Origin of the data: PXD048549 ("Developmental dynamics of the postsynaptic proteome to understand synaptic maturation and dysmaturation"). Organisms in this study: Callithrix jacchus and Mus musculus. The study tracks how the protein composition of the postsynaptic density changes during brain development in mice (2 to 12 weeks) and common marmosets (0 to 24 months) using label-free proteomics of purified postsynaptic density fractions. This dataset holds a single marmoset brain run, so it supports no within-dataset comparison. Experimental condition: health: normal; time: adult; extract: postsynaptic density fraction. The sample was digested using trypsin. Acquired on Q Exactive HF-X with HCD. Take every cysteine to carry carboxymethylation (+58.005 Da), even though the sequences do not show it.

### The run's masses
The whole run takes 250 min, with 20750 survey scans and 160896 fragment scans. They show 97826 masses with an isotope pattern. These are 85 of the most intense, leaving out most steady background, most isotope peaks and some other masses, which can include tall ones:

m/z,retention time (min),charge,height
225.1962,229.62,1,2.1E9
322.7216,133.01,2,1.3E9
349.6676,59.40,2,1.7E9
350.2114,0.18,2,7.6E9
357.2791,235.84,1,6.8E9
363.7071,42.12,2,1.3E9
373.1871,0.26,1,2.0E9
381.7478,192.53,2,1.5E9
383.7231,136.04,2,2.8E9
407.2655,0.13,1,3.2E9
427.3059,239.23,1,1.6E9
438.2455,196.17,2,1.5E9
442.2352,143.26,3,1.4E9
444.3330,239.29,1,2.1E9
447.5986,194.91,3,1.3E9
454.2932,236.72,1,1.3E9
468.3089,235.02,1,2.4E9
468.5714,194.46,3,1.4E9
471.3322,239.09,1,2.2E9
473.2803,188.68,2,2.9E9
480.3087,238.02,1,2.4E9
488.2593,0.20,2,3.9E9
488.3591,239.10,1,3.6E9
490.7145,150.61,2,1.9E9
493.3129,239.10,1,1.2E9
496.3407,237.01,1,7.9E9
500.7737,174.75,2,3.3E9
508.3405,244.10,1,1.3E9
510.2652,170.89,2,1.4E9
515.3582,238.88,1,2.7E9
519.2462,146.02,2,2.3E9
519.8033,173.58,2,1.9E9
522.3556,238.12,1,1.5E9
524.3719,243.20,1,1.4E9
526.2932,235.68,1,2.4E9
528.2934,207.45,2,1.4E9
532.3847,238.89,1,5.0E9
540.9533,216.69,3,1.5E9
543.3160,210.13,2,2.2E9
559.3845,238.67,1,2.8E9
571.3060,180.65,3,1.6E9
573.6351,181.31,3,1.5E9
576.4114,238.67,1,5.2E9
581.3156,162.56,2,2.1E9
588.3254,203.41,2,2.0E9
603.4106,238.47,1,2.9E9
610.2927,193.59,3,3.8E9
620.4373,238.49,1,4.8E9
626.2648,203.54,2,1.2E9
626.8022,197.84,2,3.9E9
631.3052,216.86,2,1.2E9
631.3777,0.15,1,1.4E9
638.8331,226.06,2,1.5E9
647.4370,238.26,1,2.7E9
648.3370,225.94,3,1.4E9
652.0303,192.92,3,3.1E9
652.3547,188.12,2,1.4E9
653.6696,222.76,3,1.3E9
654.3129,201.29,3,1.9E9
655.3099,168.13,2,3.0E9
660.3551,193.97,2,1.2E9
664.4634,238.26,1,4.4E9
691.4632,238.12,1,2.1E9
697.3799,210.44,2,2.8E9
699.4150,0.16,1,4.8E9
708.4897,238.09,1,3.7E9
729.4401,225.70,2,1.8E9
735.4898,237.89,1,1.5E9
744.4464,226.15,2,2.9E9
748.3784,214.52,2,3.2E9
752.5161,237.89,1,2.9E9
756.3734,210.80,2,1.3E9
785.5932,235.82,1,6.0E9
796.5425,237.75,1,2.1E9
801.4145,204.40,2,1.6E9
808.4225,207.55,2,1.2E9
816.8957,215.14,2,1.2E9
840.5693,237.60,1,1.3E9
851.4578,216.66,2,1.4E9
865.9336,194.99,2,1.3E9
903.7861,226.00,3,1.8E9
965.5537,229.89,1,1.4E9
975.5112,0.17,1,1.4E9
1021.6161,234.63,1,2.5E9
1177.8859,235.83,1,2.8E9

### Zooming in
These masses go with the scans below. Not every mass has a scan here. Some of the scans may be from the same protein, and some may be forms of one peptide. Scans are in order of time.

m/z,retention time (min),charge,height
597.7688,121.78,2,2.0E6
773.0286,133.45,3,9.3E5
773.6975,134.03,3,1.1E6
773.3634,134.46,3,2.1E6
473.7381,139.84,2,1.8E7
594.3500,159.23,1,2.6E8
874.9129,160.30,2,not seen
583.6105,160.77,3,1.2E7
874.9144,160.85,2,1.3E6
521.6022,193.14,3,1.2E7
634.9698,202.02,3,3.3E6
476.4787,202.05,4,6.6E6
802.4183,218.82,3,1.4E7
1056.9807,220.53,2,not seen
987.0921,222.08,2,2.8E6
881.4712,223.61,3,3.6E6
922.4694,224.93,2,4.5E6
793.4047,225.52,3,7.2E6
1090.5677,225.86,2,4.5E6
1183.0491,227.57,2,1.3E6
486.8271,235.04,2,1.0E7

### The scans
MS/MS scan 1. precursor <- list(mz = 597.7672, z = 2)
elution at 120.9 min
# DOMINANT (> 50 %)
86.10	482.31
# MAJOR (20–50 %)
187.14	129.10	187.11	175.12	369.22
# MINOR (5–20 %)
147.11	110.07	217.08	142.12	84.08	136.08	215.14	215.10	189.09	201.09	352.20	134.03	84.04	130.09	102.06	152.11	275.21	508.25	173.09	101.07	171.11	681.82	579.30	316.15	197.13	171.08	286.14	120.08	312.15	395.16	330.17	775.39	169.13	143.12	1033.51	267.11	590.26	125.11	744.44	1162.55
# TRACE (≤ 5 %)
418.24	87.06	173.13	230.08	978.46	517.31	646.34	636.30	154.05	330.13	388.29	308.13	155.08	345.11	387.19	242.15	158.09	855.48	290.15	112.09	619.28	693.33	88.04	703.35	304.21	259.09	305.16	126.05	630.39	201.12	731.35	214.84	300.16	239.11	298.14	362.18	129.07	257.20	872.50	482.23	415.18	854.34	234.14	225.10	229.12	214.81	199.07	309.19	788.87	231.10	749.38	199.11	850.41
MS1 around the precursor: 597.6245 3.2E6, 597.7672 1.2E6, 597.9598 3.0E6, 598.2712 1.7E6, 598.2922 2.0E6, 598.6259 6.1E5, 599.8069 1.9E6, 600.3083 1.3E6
Match: SEDNLQLSCK
Probability: 0.95
Protein: Phosphodiesterase (PDE2A, A0A2R8MVS0)
Fragment annotation: 147.11: y1, 308.13: y2, 395.16: y3, 508.25: y4, 636.30: y5, 749.38: y6, 978.46: y8, 217.08: b2, 129.10: y1-H2O, 130.09: y1-NH3, 619.28: y5-NH3, 199.07: b2-H2O, 189.09: a2, 84.04: immonium E-H2O, 84.08: immonium K-NH3, 86.10: immonium L/I, 87.06: immonium N, 88.04: immonium D, 101.07: immonium Q, 102.06: immonium E

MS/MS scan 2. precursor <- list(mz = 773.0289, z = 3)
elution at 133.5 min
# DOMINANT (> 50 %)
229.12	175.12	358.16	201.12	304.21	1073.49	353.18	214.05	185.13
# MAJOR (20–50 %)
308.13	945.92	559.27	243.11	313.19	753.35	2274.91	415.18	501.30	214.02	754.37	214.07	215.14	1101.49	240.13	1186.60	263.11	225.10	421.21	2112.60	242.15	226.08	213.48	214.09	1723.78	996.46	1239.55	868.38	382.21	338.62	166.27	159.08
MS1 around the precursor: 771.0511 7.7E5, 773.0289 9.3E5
Match: AIQNPPEGAAEDQKDGAAYTDR
Probability: 0.90
Protein: Phosphodiesterase (PDE2A, A0A2R8MVS0)
Fragment annotation: 175.12: y1, 753.35: y7, 868.38: y8, 996.46: y9, 1239.55: y11, 945.92: y18²⁺, 185.13: b2, 313.19: b3

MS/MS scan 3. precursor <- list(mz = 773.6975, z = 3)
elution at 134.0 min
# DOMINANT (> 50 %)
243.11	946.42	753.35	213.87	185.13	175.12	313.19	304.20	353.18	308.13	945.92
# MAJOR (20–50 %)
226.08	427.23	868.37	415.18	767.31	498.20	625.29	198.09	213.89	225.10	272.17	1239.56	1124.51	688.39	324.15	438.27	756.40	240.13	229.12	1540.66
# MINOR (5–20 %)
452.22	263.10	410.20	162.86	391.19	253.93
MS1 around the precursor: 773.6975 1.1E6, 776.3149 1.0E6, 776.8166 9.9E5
Match: AIQNPPEGAAEDQKDGAAYTDR selected as M+2
Probability: 0.90
Protein: Phosphodiesterase (PDE2A, A0A2R8MVS0)
Fragment annotation: 175.12: y1, 391.19: y3, 625.29: y5, 753.35: y7, 868.37: y8, 1124.51: y10, 1239.56: y11, 945.92: y18²⁺, 185.13: b2, 313.19: b3, 427.23: b4, 410.20: b4-NH3, 324.15: PPE internal, 452.22: PPEGA internal, 946.42: y18²⁺ iso1

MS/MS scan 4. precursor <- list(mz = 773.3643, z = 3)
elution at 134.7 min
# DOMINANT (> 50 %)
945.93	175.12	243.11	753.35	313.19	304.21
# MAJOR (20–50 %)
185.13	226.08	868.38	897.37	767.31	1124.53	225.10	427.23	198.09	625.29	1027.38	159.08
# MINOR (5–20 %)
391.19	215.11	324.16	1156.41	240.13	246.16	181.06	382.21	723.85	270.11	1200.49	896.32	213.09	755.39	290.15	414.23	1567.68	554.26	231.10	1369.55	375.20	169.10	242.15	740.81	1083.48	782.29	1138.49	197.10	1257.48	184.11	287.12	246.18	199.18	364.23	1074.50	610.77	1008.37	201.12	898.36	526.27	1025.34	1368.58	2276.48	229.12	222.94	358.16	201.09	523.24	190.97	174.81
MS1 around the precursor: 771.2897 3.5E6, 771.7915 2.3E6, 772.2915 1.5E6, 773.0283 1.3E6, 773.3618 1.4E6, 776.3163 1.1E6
Match: AIQNPPEGAAEDQKDGAAYTDR selected as M+1
Probability: 0.99
Protein: Phosphodiesterase (PDE2A, A0A2R8MVS0)
Fragment annotation: 175.12: y1, 290.15: y2, 391.19: y3, 554.26: y4, 625.29: y5, 753.35: y7, 868.38: y8, 1124.53: y10, 1567.68: y15, 945.93: y18²⁺, 185.13: b2, 313.19: b3, 427.23: b4, 324.16: PPE internal

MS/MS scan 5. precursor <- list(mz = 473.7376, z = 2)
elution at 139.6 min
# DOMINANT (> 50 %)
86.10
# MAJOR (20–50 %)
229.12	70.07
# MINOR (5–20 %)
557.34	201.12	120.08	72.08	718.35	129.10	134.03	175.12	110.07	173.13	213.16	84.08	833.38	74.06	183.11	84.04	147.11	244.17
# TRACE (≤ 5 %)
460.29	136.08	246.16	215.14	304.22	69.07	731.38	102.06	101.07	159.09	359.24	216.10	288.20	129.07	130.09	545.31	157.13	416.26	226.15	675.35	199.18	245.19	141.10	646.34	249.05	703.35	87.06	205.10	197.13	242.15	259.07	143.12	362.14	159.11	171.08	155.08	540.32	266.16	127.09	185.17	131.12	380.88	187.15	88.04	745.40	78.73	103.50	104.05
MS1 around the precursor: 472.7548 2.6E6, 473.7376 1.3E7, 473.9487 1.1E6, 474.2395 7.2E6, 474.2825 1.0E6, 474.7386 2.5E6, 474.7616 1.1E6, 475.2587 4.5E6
Match: IDCPTLAR
Probability: 0.99
Protein: Phosphodiesterase (PDE2A, A0A2R8MVS0)
Fragment annotation: 175.12: y1, 246.16: y2, 359.24: y3, 460.29: y4, 557.34: y5, 718.35: y6, 833.38: y7, 229.12: b2, 540.32: y5-NH3, 201.12: a2, 362.14: a3, 187.15: TL-CO internal, 197.13: TL-H2O internal, 215.14: TL internal, 259.07: CP internal, 70.07: immonium P, 74.06: immonium T, 86.10: immonium L/I, 88.04: immonium D

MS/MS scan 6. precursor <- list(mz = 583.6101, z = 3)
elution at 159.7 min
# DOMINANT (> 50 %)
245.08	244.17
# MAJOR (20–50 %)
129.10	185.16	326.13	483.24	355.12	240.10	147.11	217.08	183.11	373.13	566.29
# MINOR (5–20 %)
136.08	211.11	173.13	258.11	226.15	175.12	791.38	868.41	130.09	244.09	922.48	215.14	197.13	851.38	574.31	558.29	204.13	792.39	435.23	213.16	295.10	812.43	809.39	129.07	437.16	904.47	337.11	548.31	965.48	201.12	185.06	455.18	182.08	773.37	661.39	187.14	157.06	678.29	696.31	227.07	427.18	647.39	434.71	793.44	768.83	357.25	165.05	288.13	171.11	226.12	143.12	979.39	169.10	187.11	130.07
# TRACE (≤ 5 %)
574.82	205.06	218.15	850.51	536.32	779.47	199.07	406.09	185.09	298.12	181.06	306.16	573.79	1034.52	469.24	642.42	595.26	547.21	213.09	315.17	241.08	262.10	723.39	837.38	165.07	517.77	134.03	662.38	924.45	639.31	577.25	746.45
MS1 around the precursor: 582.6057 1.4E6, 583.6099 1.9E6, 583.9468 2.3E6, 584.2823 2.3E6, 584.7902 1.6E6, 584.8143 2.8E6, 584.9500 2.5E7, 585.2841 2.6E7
Match: LVCEDPPHELPQEGK
Probability: 0.90
Protein: Phosphodiesterase (PDE2A, A0A2R8MVS0)
Fragment annotation: 147.11: y1, 204.13: y2, 558.29: y5, 469.24: y8²⁺, 1034.52: y9, 517.77: y9²⁺, 566.29: y10²⁺, 768.83: y13²⁺, 213.16: b2, 129.10: y1-H2O, 130.09: y1-NH3, 187.11: y2-NH3, 315.17: y3-H2O, 185.16: a2

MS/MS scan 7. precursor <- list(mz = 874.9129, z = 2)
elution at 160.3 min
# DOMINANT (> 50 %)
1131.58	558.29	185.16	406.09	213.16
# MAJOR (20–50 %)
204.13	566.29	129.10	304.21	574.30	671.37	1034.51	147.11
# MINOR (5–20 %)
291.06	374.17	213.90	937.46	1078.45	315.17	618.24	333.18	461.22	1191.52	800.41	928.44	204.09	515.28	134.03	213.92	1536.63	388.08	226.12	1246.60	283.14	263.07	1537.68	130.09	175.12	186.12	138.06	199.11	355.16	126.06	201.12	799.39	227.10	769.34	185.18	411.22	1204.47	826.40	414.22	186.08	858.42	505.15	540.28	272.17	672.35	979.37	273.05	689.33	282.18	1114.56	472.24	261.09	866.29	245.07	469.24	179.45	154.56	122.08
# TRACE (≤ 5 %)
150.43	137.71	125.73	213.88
Same neutral mass as scan 6, at another charge. Recurring here: that scan's b2, y1, y2, y5, y8²⁺, y9 and y10²⁺.
Match: LVCEDPPHELPQEGK
Probability: 0.99
Protein: Phosphodiesterase (PDE2A, A0A2R8MVS0)
Fragment annotation: 147.11: y1, 204.13: y2, 333.18: y3, 558.29: y5, 671.37: y6, 800.41: y7, 937.46: y8, 469.24: y8²⁺, 1034.51: y9, 1131.58: y10, 566.29: y10²⁺, 1246.60: y11, 213.16: b2, 374.17: b3, 618.24: b5, 1078.45: b9, 1191.52: b10, 129.10: y1-H2O, 130.09: y1-NH3, 186.12: y2-H2O, 315.17: y3-H2O, 540.28: y5-H2O, 1114.56: y10-NH3, 185.16: a2, 226.12: PQ internal, 245.07: ED internal, 261.09: VC internal, 263.07: CE-CO internal, 273.05: CE-H2O internal, 291.06: CE internal, 355.16: PQE internal, 388.08: CED-H2O internal, 406.09: CED internal, 574.30: PPHEL internal

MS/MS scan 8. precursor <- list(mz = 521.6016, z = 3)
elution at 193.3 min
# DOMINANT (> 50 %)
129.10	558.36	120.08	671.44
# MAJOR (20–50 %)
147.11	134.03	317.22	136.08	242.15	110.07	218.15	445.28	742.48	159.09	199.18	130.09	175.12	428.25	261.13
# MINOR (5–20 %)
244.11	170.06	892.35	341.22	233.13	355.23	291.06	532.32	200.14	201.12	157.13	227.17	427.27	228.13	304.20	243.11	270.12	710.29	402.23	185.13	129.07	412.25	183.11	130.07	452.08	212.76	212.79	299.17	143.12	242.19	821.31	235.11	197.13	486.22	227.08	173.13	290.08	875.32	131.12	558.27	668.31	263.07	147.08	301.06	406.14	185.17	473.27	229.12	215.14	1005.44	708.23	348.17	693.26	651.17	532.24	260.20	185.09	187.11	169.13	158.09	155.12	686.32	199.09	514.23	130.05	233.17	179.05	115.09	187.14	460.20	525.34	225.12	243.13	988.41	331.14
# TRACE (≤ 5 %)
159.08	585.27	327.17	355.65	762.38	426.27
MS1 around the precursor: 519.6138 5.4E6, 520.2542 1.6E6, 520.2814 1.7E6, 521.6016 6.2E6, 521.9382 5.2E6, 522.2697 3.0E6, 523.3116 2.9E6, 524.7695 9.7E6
Match: LKCECQALLQVAK
Probability: 0.99
Protein: Phosphodiesterase (PDE2A, A0A2R8MVS0)
Fragment annotation: 147.11: y1, 218.15: y2, 317.22: y3, 445.28: y4, 558.36: y5, 671.44: y6, 742.48: y7, 242.19: b2, 532.24: b4, 693.26: b5, 821.31: b6, 892.35: b7, 1005.44: b8, 129.10: y1-H2O, 130.09: y1-NH3, 200.14: y2-H2O, 201.12: y2-NH3, 427.27: y4-H2O, 428.25: y4-NH3, 514.23: b4-H2O, 875.32: b7-NH3, 988.41: b8-NH3, 299.17: QVA internal, 341.22: LQV internal, 355.23: LLQ internal, 412.25: LQVA internal, 426.27: QALL internal, 452.08: CEC internal

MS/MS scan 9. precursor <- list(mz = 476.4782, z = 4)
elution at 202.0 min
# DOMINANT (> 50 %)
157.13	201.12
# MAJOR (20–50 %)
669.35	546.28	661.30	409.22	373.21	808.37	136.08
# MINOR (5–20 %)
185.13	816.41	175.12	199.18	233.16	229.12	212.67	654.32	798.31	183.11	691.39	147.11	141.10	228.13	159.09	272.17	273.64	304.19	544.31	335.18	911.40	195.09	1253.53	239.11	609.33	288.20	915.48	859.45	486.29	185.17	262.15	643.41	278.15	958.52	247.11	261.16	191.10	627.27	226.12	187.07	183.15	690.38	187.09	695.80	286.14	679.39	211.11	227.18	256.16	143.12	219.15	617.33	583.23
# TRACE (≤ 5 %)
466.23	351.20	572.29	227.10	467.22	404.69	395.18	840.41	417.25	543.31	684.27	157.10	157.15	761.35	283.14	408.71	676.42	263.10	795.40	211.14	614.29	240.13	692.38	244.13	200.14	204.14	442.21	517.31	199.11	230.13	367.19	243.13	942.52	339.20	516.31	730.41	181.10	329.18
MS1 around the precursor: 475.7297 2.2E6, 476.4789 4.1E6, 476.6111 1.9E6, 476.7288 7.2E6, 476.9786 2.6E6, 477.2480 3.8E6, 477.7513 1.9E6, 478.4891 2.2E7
Match: AILNTHGCNIFDHFSR
Probability: 0.99
Protein: Phosphodiesterase (PDE2A, A0A2R8MVS0)
Fragment annotation: 175.12: y1, 262.15: y2, 409.22: y3, 546.28: y4, 273.64: y4²⁺, 661.30: y5, 808.37: y6, 404.69: y6²⁺, 1253.53: y10, 627.27: y10²⁺, 695.80: y11²⁺, 185.13: b2, 157.13: a2, 329.18: LNT internal

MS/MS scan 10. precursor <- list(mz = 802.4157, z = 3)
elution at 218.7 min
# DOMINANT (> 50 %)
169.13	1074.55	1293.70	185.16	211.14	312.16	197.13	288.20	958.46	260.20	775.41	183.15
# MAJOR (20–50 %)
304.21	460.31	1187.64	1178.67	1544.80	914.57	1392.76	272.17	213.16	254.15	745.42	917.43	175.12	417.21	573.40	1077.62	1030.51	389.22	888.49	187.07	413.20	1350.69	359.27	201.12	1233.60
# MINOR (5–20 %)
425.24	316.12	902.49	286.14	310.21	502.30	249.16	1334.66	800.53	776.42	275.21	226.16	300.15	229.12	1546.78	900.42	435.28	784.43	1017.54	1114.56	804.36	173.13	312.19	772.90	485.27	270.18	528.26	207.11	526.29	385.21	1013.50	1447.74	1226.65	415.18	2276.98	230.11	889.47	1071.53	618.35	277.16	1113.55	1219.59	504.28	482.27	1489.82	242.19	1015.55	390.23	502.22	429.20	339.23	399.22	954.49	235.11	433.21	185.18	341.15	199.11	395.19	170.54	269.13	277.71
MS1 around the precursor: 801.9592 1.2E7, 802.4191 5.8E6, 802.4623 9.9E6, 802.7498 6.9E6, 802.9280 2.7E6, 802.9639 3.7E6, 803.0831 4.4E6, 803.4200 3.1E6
Match: VLGEEVSFPLTGCLGQVVEDKK
Probability: 0.90
Protein: Phosphodiesterase (PDE2A, A0A2R8MVS0)
Fragment annotation: 275.21: y2, 390.23: y3, 618.35: y5, 902.49: y8, 1233.60: y11, 1334.66: y12, 1447.74: y13, 1544.80: y14, 772.90: y14²⁺, 213.16: b2, 270.18: b3, 399.22: b4, 528.26: b5, 185.16: a2, 242.19: a3
Likely interfering peptide: IPVDTYNNILTVLK, charge 2, m/z 801.96; its peaks: 211.14: b2, 260.20: y2, 310.21: b3, 359.27: y3, 425.24: b4, 460.31: y4, 526.29: b5, 573.40: y5, 800.53: y7, 917.43: b8, 1178.67: y10, 1293.70: y11, 1392.76: y12, 1489.82: y13

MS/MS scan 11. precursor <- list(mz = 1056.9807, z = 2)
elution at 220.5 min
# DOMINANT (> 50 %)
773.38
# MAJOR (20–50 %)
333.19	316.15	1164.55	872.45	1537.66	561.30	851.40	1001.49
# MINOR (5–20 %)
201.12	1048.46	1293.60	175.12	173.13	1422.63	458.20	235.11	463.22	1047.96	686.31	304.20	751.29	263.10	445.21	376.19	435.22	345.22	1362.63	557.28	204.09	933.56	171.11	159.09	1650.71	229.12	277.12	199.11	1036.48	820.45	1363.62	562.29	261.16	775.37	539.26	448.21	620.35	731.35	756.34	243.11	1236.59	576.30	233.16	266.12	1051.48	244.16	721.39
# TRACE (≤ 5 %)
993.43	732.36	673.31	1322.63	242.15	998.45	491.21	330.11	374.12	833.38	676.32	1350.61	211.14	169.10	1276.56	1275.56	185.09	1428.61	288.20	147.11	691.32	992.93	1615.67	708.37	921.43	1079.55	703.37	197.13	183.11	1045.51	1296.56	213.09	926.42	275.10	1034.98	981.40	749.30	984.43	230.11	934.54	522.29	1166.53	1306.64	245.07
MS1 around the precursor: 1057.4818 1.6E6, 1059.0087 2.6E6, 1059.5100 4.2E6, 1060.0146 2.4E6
Match: SLDFLDEEYEVPDLDGTR
Probability: 0.99
Protein: Phosphodiesterase (PDE2A, A0A2R8MVS0)
Fragment annotation: 175.12: y1, 333.19: y3, 448.21: y4, 561.30: y5, 676.32: y6, 773.38: y7, 872.45: y8, 1001.49: y9, 1164.55: y10, 1293.60: y11, 1422.63: y12, 1537.66: y13, 201.12: b2, 316.15: b3, 463.22: b4, 576.30: b5, 691.32: b6, 756.34: y7-NH3, 1276.56: y11-NH3, 183.11: b2-H2O, 445.21: b4-H2O, 673.31: b6-H2O, 173.13: a2, 435.22: a4, 1048.46: precursor-NH3²⁺, 185.09: PD-CO internal, 197.13: VP internal, 213.09: PD internal, 229.12: LD internal, 233.16: FL-CO internal, 235.11: DF-CO internal, 245.07: DE internal, 261.16: FL internal, 263.10: DF internal, 374.12: DEE internal, 376.19: LDF internal

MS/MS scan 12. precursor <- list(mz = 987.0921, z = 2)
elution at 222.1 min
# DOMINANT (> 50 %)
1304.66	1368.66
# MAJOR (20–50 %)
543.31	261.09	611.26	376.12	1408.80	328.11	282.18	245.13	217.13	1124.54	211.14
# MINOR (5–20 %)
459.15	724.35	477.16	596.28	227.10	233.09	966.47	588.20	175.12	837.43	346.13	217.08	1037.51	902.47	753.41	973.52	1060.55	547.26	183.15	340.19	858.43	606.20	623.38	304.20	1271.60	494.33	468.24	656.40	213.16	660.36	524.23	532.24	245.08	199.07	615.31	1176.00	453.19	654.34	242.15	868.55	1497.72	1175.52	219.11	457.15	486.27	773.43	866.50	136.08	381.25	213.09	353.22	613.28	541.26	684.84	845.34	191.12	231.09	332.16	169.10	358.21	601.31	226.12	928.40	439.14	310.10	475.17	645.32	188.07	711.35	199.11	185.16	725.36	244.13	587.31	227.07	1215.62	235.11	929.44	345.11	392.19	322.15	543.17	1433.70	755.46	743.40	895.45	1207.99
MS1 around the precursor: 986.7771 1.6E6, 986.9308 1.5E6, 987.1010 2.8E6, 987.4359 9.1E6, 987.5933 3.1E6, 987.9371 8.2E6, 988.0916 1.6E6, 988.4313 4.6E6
Match: LVAPLAPDTQVLVIPLADK
Probability: 0.90
Protein: Phosphodiesterase (PDE2A, A0A2R8MVS0)
Fragment annotation: 543.31: y5, 656.40: y6, 755.46: y7, 868.55: y8, 1408.80: y13, 213.16: b2, 381.25: b4, 494.33: b5, 244.13: y2-H2O, 185.16: a2
Likely interfering peptide: MEDTEPFSAELLSAM(+15.99)MR, charge 2, m/z 987.44; its peaks: 175.12: y1, 261.09: b2, 376.12: b3, 453.19: y3, 477.16: b4, 524.23: y4, 606.20: b5, 611.26: y5, 724.35: y6, 837.43: y7, 966.47: y8, 1037.51: y9, 1124.54: y10, 1368.66: y12

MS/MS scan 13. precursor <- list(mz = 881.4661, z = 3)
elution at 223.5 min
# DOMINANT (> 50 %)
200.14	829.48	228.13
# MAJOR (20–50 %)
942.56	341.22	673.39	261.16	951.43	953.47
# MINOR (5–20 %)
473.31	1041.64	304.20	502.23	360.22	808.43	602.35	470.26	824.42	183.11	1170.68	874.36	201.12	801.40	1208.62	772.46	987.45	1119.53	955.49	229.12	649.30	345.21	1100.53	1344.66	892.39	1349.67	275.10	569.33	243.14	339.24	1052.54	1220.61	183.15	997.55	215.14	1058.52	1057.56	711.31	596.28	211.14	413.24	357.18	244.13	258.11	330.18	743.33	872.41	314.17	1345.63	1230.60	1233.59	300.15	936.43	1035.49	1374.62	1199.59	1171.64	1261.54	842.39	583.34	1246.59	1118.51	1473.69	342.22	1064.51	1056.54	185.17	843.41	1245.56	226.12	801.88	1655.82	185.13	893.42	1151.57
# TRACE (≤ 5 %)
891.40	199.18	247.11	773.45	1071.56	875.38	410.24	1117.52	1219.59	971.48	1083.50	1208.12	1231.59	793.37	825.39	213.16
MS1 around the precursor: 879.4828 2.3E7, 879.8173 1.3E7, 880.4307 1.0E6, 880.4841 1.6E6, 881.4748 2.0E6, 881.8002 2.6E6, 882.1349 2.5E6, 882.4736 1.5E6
Match: NILCFPIKNENQEVIGVAELVNK
Probability: 0.99
Protein: Phosphodiesterase (PDE2A, A0A2R8MVS0)
Fragment annotation: 261.16: y2, 360.22: y3, 473.31: y4, 602.35: y5, 673.39: y6, 772.46: y7, 829.48: y8, 942.56: y9, 1041.64: y10, 1170.68: y11, 997.55: y18²⁺, 1208.12: y21²⁺, 228.13: b2, 341.22: b3, 502.23: b4, 649.30: b5, 1230.60: b10, 1344.66: b11, 244.13: y2-NH3, 342.22: y3-H2O, 842.39: b14-NH3²⁺, 200.14: a2, 183.15: PI-CO internal, 185.17: VI-CO internal, 201.12: EV-CO internal, 211.14: PI internal, 213.16: VI internal, 215.14: EL-CO internal, 229.12: EV internal, 243.14: EL internal, 247.11: LC-CO internal, 258.11: QE internal, 275.10: LC internal, 300.15: VAE internal, 314.17: AEL internal, 339.24: PIK internal, 357.18: QEV internal, 413.24: VAEL internal, 470.26: QEVI internal, 1208.62: y21²⁺ iso1

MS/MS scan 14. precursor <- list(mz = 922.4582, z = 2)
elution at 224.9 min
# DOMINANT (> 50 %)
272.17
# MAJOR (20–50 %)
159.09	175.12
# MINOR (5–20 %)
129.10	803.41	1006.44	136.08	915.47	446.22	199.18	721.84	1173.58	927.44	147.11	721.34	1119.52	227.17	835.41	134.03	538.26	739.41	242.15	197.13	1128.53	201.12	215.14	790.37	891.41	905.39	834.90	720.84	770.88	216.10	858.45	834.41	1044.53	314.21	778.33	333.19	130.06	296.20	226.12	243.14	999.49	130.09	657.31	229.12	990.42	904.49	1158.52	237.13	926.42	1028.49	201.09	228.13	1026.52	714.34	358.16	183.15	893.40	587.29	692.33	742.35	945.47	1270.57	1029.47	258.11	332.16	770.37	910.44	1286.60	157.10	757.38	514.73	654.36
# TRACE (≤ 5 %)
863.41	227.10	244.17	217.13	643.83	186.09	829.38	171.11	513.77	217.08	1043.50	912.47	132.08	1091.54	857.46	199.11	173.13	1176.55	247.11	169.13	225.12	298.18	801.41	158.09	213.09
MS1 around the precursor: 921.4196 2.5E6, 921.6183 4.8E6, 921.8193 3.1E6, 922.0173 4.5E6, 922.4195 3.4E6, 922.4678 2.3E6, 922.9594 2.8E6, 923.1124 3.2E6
Match: ILSMLQDMNFINNYK
Probability: 0.90
Protein: Phosphodiesterase (PDE2A, A0A2R8MVS0)
Fragment annotation: 147.11: y1, 538.26: y4, 912.47: y7, 1043.50: y8, 1158.52: y9, 1286.60: y10, 227.17: b2, 314.21: b3, 801.41: b7, 129.10: y1-H2O, 130.09: y1-NH3, 296.20: b3-H2O, 1028.49: b9-H2O, 1029.47: b9-NH3, 1176.55: b10-NH3, 199.18: a2, 136.08: immonium Y

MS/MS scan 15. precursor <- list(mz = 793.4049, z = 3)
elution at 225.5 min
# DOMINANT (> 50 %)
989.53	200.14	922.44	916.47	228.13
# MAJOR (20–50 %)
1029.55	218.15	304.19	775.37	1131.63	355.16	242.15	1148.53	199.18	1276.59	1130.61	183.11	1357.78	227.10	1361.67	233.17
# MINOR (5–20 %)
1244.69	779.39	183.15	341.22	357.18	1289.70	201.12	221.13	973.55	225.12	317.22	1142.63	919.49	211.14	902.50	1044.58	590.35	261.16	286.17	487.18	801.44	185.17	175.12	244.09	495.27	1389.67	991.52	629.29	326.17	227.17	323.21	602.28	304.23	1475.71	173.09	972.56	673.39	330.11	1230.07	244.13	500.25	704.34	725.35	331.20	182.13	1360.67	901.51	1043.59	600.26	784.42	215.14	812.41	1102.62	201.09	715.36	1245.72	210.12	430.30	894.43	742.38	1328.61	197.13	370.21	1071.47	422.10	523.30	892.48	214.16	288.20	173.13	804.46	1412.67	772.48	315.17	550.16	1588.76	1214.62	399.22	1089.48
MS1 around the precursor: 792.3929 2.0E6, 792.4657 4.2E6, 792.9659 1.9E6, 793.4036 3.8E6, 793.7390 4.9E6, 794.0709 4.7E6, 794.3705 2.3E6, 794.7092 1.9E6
Match: NLSNAEICSVFLLDQNELVAK
Probability: 0.99
Protein: Phosphodiesterase (PDE2A, A0A2R8MVS0)
Fragment annotation: 218.15: y2, 317.22: y3, 430.30: y4, 673.39: y6, 801.44: y7, 916.47: y8, 1029.55: y9, 1142.63: y10, 1289.70: y11, 228.13: b2, 315.17: b3, 500.25: b5, 629.29: b6, 742.38: b7, 1089.48: b10, 201.12: y2-NH3, 784.42: y7-NH3, 210.12: b2-H2O, 725.35: b7-NH3, 1071.47: b10-H2O, 200.14: a2, 357.18: LDQ internal, 487.18: DQNE internal

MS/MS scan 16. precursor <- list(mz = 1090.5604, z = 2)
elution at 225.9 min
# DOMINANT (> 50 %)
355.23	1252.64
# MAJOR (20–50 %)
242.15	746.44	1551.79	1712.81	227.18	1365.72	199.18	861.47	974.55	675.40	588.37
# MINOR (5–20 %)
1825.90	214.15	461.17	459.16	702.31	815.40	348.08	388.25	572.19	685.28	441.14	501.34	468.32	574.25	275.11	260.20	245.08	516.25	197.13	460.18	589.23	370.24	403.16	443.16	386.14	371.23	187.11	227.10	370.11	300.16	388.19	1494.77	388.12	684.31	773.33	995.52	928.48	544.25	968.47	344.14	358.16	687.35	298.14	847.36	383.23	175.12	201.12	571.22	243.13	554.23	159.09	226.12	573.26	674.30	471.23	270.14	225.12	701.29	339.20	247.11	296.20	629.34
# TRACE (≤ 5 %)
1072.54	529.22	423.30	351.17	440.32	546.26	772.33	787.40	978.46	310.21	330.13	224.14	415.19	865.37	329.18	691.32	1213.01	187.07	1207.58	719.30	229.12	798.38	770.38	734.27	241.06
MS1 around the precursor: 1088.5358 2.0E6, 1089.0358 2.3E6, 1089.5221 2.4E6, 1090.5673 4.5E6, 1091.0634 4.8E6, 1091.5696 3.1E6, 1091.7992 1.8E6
Match: ILQLCGELYDLDASSLQLK
Probability: 0.99
Protein: Phosphodiesterase (PDE2A, A0A2R8MVS0)
Fragment annotation: 260.20: y2, 388.25: y3, 501.34: y4, 588.37: y5, 675.40: y6, 746.44: y7, 861.47: y8, 974.55: y9, 1252.64: y11, 1365.72: y12, 1494.77: y13, 1551.79: y14, 1712.81: y15, 1825.90: y16, 227.18: b2, 355.23: b3, 468.32: b4, 629.34: b5, 815.40: b7, 928.48: b8, 370.24: y3-H2O, 371.23: y3-NH3, 968.47: y17-H2O²⁺, 798.38: b7-NH3, 199.18: a2, 440.32: a4, 787.40: a7, 187.07: GE internal, 201.12: SL internal, 214.15: LQ-CO internal, 229.12: DL internal, 242.15: LQ internal, 247.11: LC-CO internal, 275.11: LC internal, 300.16: GEL internal, 329.18: SLQ internal, 344.14: DLD internal, 348.08: CGE internal, 403.16: QLC internal, 415.19: DLDA internal, 461.17: LCGE internal, 516.25: LQLC internal

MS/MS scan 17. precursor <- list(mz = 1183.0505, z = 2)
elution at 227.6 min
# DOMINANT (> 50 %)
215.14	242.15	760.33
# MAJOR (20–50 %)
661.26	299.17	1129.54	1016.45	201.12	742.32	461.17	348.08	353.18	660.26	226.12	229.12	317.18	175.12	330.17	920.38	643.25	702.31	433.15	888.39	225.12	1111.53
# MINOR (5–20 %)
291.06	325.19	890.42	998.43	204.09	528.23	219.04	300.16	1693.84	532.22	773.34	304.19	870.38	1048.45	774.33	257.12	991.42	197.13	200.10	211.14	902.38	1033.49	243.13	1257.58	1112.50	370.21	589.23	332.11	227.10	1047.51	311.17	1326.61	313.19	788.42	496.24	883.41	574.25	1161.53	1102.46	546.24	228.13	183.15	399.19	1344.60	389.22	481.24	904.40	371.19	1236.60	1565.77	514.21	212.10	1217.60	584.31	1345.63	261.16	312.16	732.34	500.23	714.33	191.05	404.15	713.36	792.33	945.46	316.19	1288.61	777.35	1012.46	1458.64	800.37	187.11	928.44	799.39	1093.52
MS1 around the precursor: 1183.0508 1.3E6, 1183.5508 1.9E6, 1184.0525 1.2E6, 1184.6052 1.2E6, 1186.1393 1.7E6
Match: DLTSEDVQQLQSMLGCELQAV
Probability: 0.99
Protein: Phosphodiesterase (PDE2A, A0A2R8MVS0)
Fragment annotation: 317.18: y3, 777.35: y7, 890.42: y8, 229.12: b2, 330.17: b3, 546.24: b5, 661.26: b6, 760.33: b7, 888.39: b8, 1016.45: b9, 1129.54: b10, 1257.58: b11, 1344.60: b12, 299.17: y3-H2O, 300.16: y3-NH3, 702.31: y6-H2O, 312.16: b3-H2O, 399.19: b4-H2O, 528.23: b5-H2O, 643.25: b6-H2O, 742.32: b7-H2O, 870.38: b8-H2O, 998.43: b9-H2O, 1111.53: b10-H2O, 1112.50: b10-NH3, 1326.61: b12-H2O, 1458.64: b13-NH3, 201.12: a2, 732.34: a7, 313.19: LQA internal, 332.11: SED internal, 348.08: GCE internal, 353.18: ELQ-H2O internal, 370.21: QQL internal, 371.19: ELQ internal, 404.15: CEL internal, 433.15: TSED internal, 461.17: LGCE internal

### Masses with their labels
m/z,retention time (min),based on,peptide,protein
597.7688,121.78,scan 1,SEDNLQLSCK,PDE2A
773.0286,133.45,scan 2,AIQNPPEGAAEDQKDGAAYTDR,PDE2A
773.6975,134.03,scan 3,AIQNPPEGAAEDQKDGAAYTDR selected as M+2,PDE2A
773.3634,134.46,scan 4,AIQNPPEGAAEDQKDGAAYTDR selected as M+1,PDE2A
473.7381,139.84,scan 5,IDCPTLAR,PDE2A
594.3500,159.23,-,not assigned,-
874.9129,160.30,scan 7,LVCEDPPHELPQEGK,PDE2A
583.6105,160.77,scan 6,LVCEDPPHELPQEGK,PDE2A
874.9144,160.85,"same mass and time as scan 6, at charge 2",LVCEDPPHELPQEGK,PDE2A
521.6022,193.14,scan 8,LKCECQALLQVAK,PDE2A
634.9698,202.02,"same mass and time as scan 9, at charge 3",AILNTHGCNIFDHFSR,PDE2A
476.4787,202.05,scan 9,AILNTHGCNIFDHFSR,PDE2A
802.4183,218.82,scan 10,VLGEEVSFPLTGCLGQVVEDKK,PDE2A
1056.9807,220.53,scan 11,SLDFLDEEYEVPDLDGTR,PDE2A
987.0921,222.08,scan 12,LVAPLAPDTQVLVIPLADK,PDE2A
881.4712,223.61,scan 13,NILCFPIKNENQEVIGVAELVNK,PDE2A
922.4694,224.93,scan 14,ILSMLQDMNFINNYK,PDE2A
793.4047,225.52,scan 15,NLSNAEICSVFLLDQNELVAK,PDE2A
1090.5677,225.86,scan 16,ILQLCGELYDLDASSLQLK,PDE2A
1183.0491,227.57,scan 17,DLTSEDVQQLQSMLGCELQAV,PDE2A
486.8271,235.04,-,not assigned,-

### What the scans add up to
- Scans 1, 2, 3, 4, 5, 6, 7, 8, 9, 10, 11, 12, 13, 14, 15, 16 and 17: 14 peptides of Phosphodiesterase (PDE2A, A0A2R8MVS0). These scans cover residues 94-108, 137-155, 207-228, 232-250, 270-279, 285-306, 312-332, 391-403, 425-445, 503-525, 621-643, 738-753 and 914-931 of its 942 residues.